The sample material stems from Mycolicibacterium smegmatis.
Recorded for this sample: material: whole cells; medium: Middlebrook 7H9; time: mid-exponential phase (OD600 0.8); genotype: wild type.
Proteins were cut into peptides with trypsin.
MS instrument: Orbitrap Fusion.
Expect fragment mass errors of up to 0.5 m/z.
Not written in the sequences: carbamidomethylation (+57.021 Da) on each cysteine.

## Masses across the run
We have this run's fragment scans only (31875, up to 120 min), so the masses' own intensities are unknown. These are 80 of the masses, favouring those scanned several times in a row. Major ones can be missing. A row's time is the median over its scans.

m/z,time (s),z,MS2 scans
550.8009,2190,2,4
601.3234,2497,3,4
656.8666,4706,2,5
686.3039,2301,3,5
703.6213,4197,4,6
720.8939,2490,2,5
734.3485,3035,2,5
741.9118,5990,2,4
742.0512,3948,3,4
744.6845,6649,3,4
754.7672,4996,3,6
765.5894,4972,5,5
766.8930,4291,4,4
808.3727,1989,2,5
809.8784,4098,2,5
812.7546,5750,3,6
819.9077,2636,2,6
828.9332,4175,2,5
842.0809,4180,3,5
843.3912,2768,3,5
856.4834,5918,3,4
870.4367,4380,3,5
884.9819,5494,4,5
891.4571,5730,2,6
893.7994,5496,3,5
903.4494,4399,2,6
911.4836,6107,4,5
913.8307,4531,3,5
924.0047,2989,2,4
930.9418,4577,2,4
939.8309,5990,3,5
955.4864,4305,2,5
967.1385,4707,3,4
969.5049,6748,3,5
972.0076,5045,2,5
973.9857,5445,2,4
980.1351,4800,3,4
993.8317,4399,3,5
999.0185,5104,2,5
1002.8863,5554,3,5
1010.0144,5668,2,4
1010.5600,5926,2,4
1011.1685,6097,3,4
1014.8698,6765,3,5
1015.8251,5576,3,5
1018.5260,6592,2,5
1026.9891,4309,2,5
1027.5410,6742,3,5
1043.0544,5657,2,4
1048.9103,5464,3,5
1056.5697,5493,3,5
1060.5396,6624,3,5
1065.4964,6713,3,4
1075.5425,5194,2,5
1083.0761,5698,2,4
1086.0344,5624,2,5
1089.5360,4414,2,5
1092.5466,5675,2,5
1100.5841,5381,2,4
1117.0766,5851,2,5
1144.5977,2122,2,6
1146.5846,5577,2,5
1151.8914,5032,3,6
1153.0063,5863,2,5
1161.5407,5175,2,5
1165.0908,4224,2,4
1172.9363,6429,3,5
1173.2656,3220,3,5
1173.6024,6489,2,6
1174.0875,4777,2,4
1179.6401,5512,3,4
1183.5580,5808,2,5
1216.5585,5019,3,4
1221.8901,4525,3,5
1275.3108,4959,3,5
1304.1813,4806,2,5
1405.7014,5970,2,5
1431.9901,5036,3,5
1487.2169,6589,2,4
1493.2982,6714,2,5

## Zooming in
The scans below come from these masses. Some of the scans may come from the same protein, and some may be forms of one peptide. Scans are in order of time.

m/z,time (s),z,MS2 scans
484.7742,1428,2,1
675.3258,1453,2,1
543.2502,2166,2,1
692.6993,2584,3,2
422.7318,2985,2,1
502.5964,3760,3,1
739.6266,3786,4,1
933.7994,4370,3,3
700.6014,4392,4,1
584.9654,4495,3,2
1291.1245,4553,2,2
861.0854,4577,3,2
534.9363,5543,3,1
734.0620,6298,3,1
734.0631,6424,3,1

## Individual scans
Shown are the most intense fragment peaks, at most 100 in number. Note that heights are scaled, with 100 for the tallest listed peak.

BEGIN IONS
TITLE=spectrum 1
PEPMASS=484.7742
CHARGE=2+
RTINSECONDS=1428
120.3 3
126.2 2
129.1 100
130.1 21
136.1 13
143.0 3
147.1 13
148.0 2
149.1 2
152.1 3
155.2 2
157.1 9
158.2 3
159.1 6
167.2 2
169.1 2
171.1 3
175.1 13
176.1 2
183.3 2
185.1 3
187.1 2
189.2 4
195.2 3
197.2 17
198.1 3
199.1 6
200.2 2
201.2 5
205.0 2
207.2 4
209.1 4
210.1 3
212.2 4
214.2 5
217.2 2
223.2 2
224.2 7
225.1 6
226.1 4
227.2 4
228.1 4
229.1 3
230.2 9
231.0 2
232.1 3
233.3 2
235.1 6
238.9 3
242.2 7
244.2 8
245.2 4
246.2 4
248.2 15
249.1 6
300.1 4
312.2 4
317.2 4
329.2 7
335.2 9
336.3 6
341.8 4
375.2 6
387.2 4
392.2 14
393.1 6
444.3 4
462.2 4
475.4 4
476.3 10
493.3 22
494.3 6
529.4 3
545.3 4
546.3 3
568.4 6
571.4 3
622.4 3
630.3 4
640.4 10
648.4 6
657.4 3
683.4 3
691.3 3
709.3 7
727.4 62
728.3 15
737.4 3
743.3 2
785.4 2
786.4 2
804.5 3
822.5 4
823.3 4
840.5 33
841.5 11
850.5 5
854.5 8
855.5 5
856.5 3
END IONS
Marked peaks: 129.1: y1-H2O, 727.4: y7, 840.5: y8, 493.3: y5, 248.2: y2, 728.3: y7 13C, 392.2: y4, 147.1: y1, 841.5: y8 13C, 640.4: y6, 230.2: y2-H2O, 335.2: y3, 242.2: b2, 329.2: b3, 709.3: y7-H2O, 224.2: b2-H2O, 494.3: y5 13C, 375.2: y4-NH3, 214.2: a2, 317.2: y3-H2O, 804.5: b8-H2O, 622.4: y6-H2O
ID: KLSFTGSTK
How sure: 99%

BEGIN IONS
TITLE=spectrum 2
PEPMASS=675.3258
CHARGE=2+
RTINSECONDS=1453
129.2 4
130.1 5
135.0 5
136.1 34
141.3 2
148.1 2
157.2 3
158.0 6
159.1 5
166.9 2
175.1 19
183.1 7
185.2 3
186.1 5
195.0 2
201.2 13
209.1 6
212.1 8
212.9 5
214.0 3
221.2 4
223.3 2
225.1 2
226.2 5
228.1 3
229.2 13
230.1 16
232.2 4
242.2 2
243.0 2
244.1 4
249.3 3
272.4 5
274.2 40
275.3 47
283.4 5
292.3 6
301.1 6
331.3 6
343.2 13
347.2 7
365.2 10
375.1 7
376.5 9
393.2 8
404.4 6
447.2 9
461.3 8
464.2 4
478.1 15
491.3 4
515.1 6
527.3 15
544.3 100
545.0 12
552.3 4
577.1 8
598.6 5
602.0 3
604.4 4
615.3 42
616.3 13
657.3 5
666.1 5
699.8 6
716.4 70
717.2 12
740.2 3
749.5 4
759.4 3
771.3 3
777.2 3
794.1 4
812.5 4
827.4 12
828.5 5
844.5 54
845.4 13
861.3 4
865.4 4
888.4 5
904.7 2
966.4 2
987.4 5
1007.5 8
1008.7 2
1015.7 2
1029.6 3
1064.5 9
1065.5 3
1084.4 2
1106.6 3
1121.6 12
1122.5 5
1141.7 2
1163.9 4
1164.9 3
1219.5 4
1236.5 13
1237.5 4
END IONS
Marked peaks: 544.3: y6, 716.4: y8, 844.5: y9, 615.3: y7, 136.1: immonium Y, 175.1: y1, 527.3: y6-NH3, 478.1: a5, 845.4: y9 13C, 229.2: b2, 343.2: b4, 1236.5: y13, 201.2: a2, 1121.6: y12, 827.4: y9-NH3, 717.2: y8 13C, 1064.5: y11, 447.2: y5, 212.1: b2-NH3, 1007.5: y10, 1122.5: y12 13C, 828.5: y9-NH3 13C, 244.1: y2-H2O, 1237.5: y13 13C, 1219.5: y13-NH3, 1065.5: y11 13C, 157.2: y1-H2O
ID: IDGGYQTAPAGGSR
How sure: 99%

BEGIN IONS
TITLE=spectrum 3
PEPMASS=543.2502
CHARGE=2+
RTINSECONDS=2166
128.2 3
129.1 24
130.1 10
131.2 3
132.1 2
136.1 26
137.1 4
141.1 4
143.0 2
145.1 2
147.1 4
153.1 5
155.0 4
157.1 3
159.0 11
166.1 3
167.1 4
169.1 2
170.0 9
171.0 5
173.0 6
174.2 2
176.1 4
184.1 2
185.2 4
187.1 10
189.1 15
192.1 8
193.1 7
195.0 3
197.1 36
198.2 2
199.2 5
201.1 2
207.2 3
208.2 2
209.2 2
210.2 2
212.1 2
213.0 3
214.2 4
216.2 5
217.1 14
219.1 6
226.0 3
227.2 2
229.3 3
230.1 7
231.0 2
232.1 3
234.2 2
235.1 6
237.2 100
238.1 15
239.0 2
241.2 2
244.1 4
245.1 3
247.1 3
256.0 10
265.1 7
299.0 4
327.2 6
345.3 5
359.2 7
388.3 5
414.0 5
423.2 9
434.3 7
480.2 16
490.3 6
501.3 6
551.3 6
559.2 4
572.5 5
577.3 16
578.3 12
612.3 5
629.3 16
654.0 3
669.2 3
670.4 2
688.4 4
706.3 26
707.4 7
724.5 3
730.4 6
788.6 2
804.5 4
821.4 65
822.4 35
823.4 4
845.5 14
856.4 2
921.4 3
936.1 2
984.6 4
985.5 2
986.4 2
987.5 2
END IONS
Marked peaks: 237.2: a2, 821.4: y7, 822.4: y7 13C, 706.3: y6, 136.1: immonium Y, 577.3: y5, 265.1: b2, 707.4: y6 13C, 359.2: y3, 490.3: y4, 688.4: y6-H2O, 559.2: y5-H2O, 247.1: b2-H2O
ID: TYDESMALR
How sure: 99%

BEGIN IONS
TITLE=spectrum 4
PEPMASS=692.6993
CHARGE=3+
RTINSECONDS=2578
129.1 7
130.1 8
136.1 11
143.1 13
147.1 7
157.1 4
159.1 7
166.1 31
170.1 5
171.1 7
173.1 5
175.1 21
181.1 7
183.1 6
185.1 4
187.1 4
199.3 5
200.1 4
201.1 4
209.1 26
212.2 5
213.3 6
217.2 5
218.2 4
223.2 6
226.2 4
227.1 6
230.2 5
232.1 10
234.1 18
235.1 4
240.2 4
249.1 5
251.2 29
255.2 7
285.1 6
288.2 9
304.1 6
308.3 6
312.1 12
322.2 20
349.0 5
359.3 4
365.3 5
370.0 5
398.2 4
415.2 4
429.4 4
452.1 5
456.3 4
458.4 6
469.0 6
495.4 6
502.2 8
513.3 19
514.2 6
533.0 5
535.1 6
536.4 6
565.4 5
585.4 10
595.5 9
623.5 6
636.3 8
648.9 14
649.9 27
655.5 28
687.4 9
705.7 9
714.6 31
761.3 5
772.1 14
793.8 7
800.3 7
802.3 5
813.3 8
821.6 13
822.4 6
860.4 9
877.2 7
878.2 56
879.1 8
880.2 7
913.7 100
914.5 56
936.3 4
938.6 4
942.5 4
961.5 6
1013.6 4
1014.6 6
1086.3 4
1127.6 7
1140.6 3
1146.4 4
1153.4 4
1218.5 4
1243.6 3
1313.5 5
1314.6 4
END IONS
Marked peaks: 913.7: y17^2, 878.2: y16^2, 714.6: y13^2, 251.2: b2, 649.9: y12^2, 175.1: y1, 322.2: b3, 513.3: y5, 772.1: y14^2, 821.6: y15^2, 312.1: y3-NH3, 585.4: y11^2, 255.2: y2-NH3, 514.2: y5 13C, 223.2: a2, 157.1: y1-H2O, 1013.6: y10
ID: IHALVDEERVNTADALGPR
How sure: 99%

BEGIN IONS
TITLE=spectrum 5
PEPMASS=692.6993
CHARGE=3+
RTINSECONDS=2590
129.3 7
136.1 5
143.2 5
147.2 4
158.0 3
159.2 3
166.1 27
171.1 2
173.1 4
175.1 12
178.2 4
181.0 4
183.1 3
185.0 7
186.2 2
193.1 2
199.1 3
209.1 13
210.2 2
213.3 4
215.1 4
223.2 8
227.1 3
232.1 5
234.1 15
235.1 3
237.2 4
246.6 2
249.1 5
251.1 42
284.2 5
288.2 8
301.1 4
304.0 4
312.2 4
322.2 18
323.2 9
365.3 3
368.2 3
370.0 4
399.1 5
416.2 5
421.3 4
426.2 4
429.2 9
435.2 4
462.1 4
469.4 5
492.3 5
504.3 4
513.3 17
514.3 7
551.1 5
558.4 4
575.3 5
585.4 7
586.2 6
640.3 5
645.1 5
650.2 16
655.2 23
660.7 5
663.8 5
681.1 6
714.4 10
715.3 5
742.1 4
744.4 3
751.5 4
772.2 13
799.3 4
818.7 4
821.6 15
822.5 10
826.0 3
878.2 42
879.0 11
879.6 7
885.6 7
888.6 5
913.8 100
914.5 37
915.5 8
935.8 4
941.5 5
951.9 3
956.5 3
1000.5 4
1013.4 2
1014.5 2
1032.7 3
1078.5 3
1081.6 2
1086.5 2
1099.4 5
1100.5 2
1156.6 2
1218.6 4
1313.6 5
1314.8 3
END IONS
Same precursor as scan 4 and at about the same time. Recurring here: scan 4's y10, y11^2, y12^2, y13^2, y14^2, y15^2, y16^2 and y17^2.
Marked peaks: 913.8: y17^2, 251.1: b2, 878.2: y16^2, 914.5: y9, 655.2: y18^3, 322.2: b3, 513.3: y5, 650.2: y12^2, 821.6: y15^2, 234.1: b2-NH3, 772.2: y14^2, 209.1: b4-H2O^2, 175.1: y1, 714.4: y13^2, 223.2: a2, 915.5: y9 13C, 585.4: y11^2, 514.3: y5 13C, 435.2: b4, 1013.4: y10
ID: IHALVDEERVNTADALGPR
How sure: 99%

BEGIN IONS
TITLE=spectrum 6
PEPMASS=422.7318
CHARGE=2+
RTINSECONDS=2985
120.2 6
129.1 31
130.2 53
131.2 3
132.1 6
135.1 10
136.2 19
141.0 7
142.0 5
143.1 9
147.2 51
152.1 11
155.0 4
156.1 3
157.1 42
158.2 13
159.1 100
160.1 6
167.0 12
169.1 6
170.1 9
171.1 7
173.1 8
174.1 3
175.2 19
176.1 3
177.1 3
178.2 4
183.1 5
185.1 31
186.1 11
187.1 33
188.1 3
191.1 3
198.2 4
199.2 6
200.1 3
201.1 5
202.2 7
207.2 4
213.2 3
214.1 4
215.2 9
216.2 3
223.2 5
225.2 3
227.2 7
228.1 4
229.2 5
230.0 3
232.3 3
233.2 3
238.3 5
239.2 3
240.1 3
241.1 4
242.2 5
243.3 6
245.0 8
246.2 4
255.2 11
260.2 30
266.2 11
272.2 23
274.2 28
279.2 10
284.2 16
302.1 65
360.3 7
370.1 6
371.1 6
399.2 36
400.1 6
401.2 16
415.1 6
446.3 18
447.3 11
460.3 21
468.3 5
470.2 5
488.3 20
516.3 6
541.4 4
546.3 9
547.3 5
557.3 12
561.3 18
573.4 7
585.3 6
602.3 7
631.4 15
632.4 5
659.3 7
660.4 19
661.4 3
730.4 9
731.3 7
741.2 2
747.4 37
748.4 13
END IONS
Marked peaks: 159.1: immonium W, 130.2: y1-NH3, 147.2: y1, 157.1: a2, 747.4: y6, 399.2: b4, 129.1: y1-H2O, 185.1: b2, 260.2: y2, 660.4: y5, 561.3: y4, 446.3: y3, 284.2: b3, 748.4: y6 13C, 557.3: a5, 167.0: b2-H2O, 266.2: b3-H2O, 730.4: y6-NH3, 585.3: b5, 400.1: b4 13C, 242.2: y2-H2O, 661.4: y5 13C
ID: PSVDWLK
How sure: 99%

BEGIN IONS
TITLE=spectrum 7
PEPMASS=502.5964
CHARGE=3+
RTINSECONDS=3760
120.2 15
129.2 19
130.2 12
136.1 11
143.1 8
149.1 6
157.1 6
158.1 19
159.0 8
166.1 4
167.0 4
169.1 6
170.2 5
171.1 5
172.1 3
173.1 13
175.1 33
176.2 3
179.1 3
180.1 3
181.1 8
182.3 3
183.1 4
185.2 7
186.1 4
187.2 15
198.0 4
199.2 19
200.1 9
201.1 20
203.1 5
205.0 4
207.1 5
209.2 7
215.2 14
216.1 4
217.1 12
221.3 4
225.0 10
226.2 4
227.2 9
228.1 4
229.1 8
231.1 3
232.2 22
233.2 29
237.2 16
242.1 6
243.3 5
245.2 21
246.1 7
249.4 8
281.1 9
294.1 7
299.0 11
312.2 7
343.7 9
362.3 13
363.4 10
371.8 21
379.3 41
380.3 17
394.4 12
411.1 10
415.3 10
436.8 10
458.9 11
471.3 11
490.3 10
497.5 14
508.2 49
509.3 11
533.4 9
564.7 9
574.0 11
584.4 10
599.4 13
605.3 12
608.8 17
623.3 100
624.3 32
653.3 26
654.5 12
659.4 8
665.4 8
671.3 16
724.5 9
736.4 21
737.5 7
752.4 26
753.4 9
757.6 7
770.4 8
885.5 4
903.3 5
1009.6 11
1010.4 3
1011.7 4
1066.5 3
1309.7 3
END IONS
Marked peaks: 623.3: y5, 508.2: y4, 379.3: y3, 175.1: y1, 624.3: y5 13C, 233.2: a2, 752.4: b7-H2O, 653.3: b6-H2O, 232.2: y2, 736.4: y6, 158.1: y1-NH3, 671.3: b6, 120.2: immonium F, 215.2: y2-NH3, 654.5: b6-H2O 13C, 605.3: y5-H2O, 574.0: y10^2, 1009.6: y9, 509.3: y4 13C, 584.4: b5, 490.3: y4-H2O, 753.4: b7-H2O 13C, 564.7: b10^2 or y10-H2O^2, 770.4: b7, 737.5: y6 13C, 312.2: y5^2, 157.1: y1-H2O, 1010.4: y9 13C
ID: LFVHSSVIDEFGR
How sure: 99%

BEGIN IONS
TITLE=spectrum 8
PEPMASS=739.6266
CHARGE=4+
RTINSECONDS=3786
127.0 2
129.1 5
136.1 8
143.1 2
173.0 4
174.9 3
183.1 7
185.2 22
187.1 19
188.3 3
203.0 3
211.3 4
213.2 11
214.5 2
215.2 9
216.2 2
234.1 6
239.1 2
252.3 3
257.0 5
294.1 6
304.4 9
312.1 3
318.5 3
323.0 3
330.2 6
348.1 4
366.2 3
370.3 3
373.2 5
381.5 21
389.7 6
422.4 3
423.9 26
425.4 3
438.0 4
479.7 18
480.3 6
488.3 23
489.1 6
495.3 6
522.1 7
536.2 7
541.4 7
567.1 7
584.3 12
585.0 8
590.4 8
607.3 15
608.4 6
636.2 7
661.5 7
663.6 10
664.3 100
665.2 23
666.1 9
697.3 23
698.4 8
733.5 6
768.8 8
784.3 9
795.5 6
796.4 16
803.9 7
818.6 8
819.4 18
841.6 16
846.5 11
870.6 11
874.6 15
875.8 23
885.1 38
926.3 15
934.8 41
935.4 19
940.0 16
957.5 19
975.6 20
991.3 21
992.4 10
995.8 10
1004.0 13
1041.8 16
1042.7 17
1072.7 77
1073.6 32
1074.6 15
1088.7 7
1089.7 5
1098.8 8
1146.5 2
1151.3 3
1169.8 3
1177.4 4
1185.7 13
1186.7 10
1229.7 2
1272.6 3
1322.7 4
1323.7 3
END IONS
Marked peaks: 664.3: b6, 1072.7: y9, 934.8: y16^2, 885.1: y15^2, 1073.6: y9 13C, 665.2: b6 13C, 488.3: b9^2 or y8^2, 381.5: b7^2, 991.3: y17^2 or b18^2, 975.6: y8 or b9, 957.5: b9-H2O or y8-H2O, 187.1: b3^2, 1041.8: y18^2, 841.6: y14^2, 874.6: b8, 607.3: b5, 1185.7: y10, 846.5: a8, 870.6: b23^3, 1186.7: y10 13C, 304.4: b5^2, 136.1: immonium Y, 541.4: y5, 1088.7: b10, 608.4: b5 13C, 795.5: y7-NH3, 733.5: a7, 373.2: b3, 1089.7: b10 13C, 1322.7: y11, 1323.7: y11 13C, 1169.8: b11-H2O
ID: RSEYAGPITIVSDEDHLPYDRPPLSK
How sure: 99%

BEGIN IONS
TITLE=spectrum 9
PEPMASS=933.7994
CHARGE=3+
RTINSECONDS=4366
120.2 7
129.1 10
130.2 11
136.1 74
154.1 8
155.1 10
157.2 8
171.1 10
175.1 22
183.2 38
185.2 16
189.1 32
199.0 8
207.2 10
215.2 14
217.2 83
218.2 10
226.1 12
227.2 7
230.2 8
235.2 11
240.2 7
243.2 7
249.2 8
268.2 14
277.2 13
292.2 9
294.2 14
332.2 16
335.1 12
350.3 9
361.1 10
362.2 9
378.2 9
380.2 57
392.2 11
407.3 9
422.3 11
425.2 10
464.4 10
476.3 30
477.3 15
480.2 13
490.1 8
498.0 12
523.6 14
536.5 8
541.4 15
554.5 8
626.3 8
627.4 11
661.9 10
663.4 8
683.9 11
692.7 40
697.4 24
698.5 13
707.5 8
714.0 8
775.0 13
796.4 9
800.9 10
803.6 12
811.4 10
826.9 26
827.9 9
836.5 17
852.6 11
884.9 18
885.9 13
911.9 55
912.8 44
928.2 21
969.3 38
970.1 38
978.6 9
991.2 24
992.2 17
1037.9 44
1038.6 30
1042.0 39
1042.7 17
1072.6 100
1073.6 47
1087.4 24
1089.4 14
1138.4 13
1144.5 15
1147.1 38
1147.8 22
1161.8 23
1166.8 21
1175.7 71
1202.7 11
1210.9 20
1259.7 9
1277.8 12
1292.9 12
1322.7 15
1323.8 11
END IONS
Relative to scan 8, this peptide measures about 156.10 Da lighter. Recurring here: that scan's y5, y9, y11, y15^2 and y18^2. Shifted by that mass: scan 8's b3 to 217.2 (b2 here).
Marked peaks: 1072.6: y9, 217.2: b2, 136.1: immonium Y, 380.2: b3, 1073.6: y9 13C, 1042.0: y18^2, 1147.1: y20^2, 189.1: a2, 697.4: y6, 991.2: y17^2, 928.2: precursor-H2O^3, 1210.9: y22^2, 884.9: y15^2, 541.4: y5, 1322.7: y11, 698.5: y6 13C, 480.2: y12^3 or a5, 1323.8: y11 13C, 129.1: y1-H2O, 661.9: y11^2, 199.0: b2-H2O
ID: SEYAGPITIVSDEDHLPYDRPPLSK
How sure: 90%

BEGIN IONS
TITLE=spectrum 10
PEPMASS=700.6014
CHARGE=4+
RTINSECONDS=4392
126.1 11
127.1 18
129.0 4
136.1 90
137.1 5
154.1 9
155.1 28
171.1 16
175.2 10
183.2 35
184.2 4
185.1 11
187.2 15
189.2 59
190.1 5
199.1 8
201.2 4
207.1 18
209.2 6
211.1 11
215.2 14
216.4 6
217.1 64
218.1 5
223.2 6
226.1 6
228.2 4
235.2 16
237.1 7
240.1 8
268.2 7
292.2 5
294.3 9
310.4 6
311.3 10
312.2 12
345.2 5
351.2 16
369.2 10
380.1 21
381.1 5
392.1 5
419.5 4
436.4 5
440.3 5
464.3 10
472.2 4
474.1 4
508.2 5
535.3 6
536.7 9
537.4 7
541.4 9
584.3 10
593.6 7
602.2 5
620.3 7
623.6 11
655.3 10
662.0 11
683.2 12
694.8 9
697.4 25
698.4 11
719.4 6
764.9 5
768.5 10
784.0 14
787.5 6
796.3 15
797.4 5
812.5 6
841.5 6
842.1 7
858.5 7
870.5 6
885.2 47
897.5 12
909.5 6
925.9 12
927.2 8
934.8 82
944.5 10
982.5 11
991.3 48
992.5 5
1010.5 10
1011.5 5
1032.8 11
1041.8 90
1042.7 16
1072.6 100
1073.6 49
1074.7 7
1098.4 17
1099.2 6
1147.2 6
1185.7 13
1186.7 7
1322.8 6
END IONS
Same neutral mass as scan 9, in a different charge state and at about the same time. The peaks in common include scan 9's b3, y5, y6, y9, y11, y11^2, y17^2 and y18^2.
Marked peaks: 1072.6: y9, 136.1: immonium Y, 1041.8: y18^2, 934.8: y16^2, 217.1: b2, 189.2: a2, 1073.6: y9 13C, 991.3: y17^2, 885.2: y15^2 or b24^3, 697.4: y6, 380.1: b3, 1098.4: y19^2, 784.0: y13^2 or y21^3, 1185.7: y10, 662.0: y11^2, 698.4: y6 13C, 1032.8: y18-H2O^2, 623.6: y16^3, 541.4: y5, 536.7: y9^2, 694.8: y18^3, 199.1: b2-H2O, 1186.7: y10 13C, 812.5: y7, 719.4: y12^2, 841.5: y14^2, 1322.8: y11, 381.1: b3 13C, 508.2: b5
ID: SEYAGPITIVSDEDHLPYDRPPLSK
How sure: 99%

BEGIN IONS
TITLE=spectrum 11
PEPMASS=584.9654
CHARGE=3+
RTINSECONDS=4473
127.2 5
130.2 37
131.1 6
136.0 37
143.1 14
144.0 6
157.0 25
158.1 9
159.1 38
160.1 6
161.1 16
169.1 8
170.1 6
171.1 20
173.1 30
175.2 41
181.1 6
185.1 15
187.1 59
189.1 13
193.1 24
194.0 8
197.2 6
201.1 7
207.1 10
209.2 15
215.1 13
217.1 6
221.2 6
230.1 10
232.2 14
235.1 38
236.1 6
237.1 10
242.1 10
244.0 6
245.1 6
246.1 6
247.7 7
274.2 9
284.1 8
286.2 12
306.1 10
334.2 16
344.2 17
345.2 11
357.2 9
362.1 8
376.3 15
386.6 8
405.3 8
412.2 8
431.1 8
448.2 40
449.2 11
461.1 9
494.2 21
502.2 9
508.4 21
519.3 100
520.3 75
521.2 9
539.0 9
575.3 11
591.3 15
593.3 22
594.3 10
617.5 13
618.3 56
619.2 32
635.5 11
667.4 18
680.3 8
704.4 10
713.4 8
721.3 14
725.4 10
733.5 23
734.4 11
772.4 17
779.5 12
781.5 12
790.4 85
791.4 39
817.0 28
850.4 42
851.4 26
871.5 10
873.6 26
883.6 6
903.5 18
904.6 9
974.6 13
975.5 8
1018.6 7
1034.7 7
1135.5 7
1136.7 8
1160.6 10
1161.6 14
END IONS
Marked peaks: 519.3: y4, 790.4: y7, 618.3: y5, 850.4: b8, 175.2: y1, 448.2: y3, 791.4: y7 13C, 159.1: immonium W, 851.4: b8 13C, 733.5: y6, 593.3: b6, 494.2: b5, 171.1: b2-H2O, 903.5: y8, 772.4: y7-H2O, 344.2: y2-NH3, 161.1: a2, 232.2: a3, 974.6: y9, 189.1: b2, 779.5: b7, 575.3: b6-H2O, 734.4: y6 13C, 449.2: y3 13C, 242.1: b3-H2O, 594.3: b6 13C, 1160.6: y10, 904.6: y8 13C, 357.2: b4, 975.5: y9 13C, 1135.5: b11, 247.7: b5^2, 181.1: y2^2
ID: TSAPHVWAIGDVASWR
How sure: 99%

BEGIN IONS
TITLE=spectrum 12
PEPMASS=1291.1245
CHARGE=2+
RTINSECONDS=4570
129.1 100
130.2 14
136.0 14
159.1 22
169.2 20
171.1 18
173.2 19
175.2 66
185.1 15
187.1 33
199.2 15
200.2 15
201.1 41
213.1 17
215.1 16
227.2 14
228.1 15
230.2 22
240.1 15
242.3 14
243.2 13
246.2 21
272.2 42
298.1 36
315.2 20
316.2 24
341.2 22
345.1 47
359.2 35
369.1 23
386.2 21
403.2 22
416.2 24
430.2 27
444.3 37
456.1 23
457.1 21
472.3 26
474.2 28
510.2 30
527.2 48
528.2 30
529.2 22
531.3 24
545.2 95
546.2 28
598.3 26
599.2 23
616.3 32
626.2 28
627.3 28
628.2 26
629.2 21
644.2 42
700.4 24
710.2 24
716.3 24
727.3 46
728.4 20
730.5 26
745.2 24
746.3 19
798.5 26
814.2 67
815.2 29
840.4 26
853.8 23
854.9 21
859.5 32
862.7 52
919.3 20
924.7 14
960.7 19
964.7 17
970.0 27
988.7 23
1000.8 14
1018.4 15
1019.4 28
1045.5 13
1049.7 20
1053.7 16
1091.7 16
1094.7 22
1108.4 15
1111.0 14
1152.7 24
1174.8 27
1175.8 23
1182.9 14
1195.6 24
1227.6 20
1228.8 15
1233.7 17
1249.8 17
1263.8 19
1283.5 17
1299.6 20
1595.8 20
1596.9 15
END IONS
Marked peaks: 545.2: b5, 175.2: y1, 862.7: y14^2, 527.2: b5-H2O, 727.3: b7-H2O, 644.2: b6, 201.1: b2, 298.1: b3-NH3, 859.5: y7, 616.3: y5, 626.2: b6-H2O, 546.2: b5 13C, 430.2: b4, 840.4: b8-H2O, 730.5: y6, 798.5: y13^2, 745.2: b7, 1595.8: y13, 315.2: b3, 173.2: a2, 1283.5: b12, 1596.9: y13 13C, 136.0: immonium Y
ID: AENDDVTLKPAEFYEENNITLR
How sure: 99%

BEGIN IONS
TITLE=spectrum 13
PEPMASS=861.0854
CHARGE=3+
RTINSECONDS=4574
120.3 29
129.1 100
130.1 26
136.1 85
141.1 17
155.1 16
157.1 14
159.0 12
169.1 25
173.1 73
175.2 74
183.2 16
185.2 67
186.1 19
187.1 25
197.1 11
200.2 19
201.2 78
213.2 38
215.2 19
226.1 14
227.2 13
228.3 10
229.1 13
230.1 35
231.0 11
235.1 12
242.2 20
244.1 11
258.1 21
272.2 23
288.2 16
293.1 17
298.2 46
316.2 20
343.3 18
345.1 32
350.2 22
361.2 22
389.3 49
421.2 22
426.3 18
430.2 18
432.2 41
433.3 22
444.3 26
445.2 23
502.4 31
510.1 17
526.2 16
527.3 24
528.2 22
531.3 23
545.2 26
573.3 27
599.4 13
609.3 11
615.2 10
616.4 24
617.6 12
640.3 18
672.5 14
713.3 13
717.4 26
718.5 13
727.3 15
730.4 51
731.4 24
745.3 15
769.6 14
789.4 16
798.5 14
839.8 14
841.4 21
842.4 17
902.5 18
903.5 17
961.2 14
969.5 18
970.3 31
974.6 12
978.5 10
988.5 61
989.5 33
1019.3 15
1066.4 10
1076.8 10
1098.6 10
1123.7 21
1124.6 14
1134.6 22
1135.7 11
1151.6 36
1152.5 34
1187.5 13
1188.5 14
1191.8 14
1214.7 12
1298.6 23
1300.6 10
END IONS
Same neutral mass as scan 12, at another charge and at about the same time. Recurring here: scan 12's b2, b4, b5, b7, y1, y5, y6 and y13^2.
Marked peaks: 136.1: immonium Y, 201.2: b2, 175.2: y1, 173.1: a2, 988.5: y8, 730.4: y6, 389.3: y3, 1151.6: y9, 989.5: y8 13C, 502.4: y4, 545.2: b5, 717.4: a7, 616.4: y5, 731.4: y6 13C, 1298.6: y10, 841.4: b8-NH3 or y7-H2O, 969.5: b9-NH3 or y16^2, 430.2: b4, 288.2: y2, 1019.3: y17^2, 727.3: b7-H2O, 745.3: b7, 157.1: y1-H2O, 798.5: y13^2, 599.4: y5-NH3, 617.6: y5 13C, 974.6: b17-H2O^2, 1076.8: y18^2
ID: AENDDVTLKPAEFYEENNITLR
How sure: 99%

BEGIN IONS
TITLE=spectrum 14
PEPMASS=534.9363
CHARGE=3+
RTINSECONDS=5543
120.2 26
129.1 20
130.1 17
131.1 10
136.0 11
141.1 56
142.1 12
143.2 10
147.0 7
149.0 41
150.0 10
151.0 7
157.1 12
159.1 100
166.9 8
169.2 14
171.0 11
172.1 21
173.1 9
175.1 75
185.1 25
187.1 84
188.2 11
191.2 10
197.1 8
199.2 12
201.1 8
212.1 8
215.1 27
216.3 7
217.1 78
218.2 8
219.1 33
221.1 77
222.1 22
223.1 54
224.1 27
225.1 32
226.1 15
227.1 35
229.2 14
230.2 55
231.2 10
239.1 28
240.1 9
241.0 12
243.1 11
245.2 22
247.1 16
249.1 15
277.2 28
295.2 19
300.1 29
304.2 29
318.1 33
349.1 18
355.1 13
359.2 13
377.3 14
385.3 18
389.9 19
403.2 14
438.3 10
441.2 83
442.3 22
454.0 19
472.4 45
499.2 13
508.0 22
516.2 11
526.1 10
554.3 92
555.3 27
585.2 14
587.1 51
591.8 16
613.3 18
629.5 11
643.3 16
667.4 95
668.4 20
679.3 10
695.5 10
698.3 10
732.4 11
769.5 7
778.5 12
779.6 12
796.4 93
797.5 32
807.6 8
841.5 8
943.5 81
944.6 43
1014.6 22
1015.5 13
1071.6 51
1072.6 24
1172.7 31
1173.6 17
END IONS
Marked peaks: 159.1: a2, 667.4: y5, 796.4: y6, 554.3: y4, 187.1: b2, 441.2: y3, 943.5: y7, 221.1: y3^2, 175.1: y1, 587.1: y10^2, 1071.6: y9, 472.4: y7^2, 944.6: y7 13C, 318.1: b3, 797.5: y6 13C, 1172.7: y10, 300.1: b3-H2O, 304.2: y2, 555.3: y4 13C, 120.2: immonium F, 1072.6: y9 13C, 508.0: y8^2, 442.3: y3 13C, 1014.6: y8, 668.4: y5 13C, 1173.6: y10 13C, 643.3: y11^2, 1015.5: y8 13C, 807.6: b8, 212.1: y3-H2O^2
ID: ADMLTGAFELLHER
How sure: 99%

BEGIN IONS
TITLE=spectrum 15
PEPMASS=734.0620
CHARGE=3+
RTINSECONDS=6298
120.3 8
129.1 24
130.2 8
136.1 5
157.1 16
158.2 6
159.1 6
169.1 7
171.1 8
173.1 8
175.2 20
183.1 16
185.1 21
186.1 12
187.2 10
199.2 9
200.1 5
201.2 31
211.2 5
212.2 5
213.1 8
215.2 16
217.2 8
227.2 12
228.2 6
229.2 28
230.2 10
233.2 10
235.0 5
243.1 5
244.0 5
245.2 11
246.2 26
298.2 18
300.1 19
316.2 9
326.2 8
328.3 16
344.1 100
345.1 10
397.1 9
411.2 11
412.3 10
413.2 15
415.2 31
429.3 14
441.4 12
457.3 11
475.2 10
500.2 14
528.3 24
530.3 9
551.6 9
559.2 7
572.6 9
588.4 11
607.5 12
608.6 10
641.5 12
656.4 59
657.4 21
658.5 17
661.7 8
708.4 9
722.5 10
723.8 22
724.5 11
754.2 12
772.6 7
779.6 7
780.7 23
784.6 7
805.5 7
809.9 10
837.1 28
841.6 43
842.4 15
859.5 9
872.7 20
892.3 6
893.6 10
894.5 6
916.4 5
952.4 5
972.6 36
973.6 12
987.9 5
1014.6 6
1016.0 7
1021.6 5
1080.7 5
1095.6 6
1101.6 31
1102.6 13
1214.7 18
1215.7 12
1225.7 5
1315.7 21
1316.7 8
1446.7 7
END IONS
Marked peaks: 344.1: b3, 656.4: y6, 841.6: y8, 972.6: y9, 1101.6: y10, 201.2: a2, 837.1: y15^2, 229.2: b2, 246.2: y2, 528.3: b5, 780.7: y14^2, 723.8: y13^2, 1315.7: y12, 657.4: y6 13C, 175.2: y1, 872.7: y16^2, 1214.7: y11, 157.1: y1-H2O, 842.4: y8 13C, 429.3: a4 or y4-NH3, 1102.6: y10 13C, 1215.7: y11 13C, 641.5: b6, 973.6: y9 13C, 457.3: b4, 316.2: a3, 551.6: y10^2, 326.2: b3-H2O, 1316.7: y12 13C, 1446.7: y13, 784.6: y7, 211.2: b2-H2O
ID: IDDLALLMTLEMGKPLAEAR
How sure: 99%

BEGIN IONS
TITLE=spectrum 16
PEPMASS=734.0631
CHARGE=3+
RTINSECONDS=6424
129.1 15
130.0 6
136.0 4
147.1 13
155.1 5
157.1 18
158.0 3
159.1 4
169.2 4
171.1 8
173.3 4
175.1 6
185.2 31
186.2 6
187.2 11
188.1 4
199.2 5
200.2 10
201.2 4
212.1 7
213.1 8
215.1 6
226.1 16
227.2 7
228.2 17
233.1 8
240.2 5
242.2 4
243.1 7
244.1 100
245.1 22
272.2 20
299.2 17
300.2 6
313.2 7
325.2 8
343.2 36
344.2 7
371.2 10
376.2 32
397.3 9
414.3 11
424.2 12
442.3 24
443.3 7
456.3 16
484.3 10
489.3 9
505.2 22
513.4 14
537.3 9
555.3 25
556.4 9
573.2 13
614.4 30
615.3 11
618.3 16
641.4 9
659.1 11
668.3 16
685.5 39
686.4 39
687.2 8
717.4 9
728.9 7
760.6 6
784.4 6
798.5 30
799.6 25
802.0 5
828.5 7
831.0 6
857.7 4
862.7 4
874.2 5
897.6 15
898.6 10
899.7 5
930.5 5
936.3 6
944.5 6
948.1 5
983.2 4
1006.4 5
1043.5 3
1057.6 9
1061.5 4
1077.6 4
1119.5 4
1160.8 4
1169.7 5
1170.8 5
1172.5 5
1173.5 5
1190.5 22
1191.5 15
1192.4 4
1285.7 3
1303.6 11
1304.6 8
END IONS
Marked peaks: 244.1: y2, 686.4: b7, 685.5: y7, 343.2: y3, 185.2: b2, 798.5: y8, 614.4: y6, 555.3: b6-H2O, 1190.5: b11, 272.2: a3, 157.1: a2, 226.1: y2-H2O, 456.3: y4, 668.3: b7-H2O or y7-NH3, 897.6: y9, 129.1: y1-H2O, 1191.5: b11 13C, 513.4: y5, 573.2: b6, 147.1: y1, 615.3: y6 13C, 1303.6: b12, 898.6: y9 13C, 556.4: b6-H2O 13C, 1304.6: b12 13C, 687.2: b7 13C, 325.2: y3-H2O, 136.0: immonium Y, 1061.5: b10, 1043.5: b10-H2O
ID: LADGSELPYDELVIATGLVPK
How sure: 99%

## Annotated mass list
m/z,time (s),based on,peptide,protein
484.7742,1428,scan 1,KLSFTGSTK,[NADP+] succinate-semialdehyde dehydrogenase (A0QV89)
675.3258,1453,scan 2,IDGGYQTAPAGGSR,[NADP+] succinate-semialdehyde dehydrogenase (A0QV89)
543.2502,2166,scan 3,TYDESMALR,FAD-dependent pyridine nucleotide-disulfide oxidoreductase (I7G5J6)
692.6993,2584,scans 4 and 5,IHALVDEERVNTADALGPR,bluB
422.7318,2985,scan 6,PSVDWLK,FAD-dependent pyridine nucleotide-disulfide oxidoreductase (I7G5J6)
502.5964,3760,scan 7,LFVHSSVIDEFGR,[NADP+] succinate-semialdehyde dehydrogenase (A0QV89)
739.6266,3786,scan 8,RSEYAGPITIVSDEDHLPYDRPPLSK,FAD-dependent pyridine nucleotide-disulfide oxidoreductase (I7G5J6)
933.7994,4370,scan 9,SEYAGPITIVSDEDHLPYDRPPLSK,FAD-dependent pyridine nucleotide-disulfide oxidoreductase (I7G5J6)
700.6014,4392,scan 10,SEYAGPITIVSDEDHLPYDRPPLSK,FAD-dependent pyridine nucleotide-disulfide oxidoreductase (I7G5J6)
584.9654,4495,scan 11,TSAPHVWAIGDVASWR,FAD-dependent pyridine nucleotide-disulfide oxidoreductase (I7G5J6)
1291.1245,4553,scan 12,AENDDVTLKPAEFYEENNITLR,FAD-dependent pyridine nucleotide-disulfide oxidoreductase (I7G5J6)
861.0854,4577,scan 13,AENDDVTLKPAEFYEENNITLR,FAD-dependent pyridine nucleotide-disulfide oxidoreductase (I7G5J6)
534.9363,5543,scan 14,ADMLTGAFELLHER,[NADP+] succinate-semialdehyde dehydrogenase (A0QV89)
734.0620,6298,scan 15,IDDLALLMTLEMGKPLAEAR,[NADP+] succinate-semialdehyde dehydrogenase (A0QV89)
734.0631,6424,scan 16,LADGSELPYDELVIATGLVPK,FAD-dependent pyridine nucleotide-disulfide oxidoreductase (I7G5J6)

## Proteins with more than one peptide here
- Scans 1, 2, 7, 14 and 15: 5 peptides of [NADP+] succinate-semialdehyde dehydrogenase (MSMEG_2488, A0QV89). These scans cover residues 76-109, 129-142, 232-240 and 299-311 of its 486 residues.
- Scans 3, 6, 8, 9, 10, 11, 12, 13 and 16: 7 peptides of FAD-dependent pyridine nucleotide-disulfide oxidoreductase (MSMEI_1381, I7G5J6). These scans cover residues 28-53, 58-79, 96-116, 132-140, 244-250 and 268-283 of its 395 residues.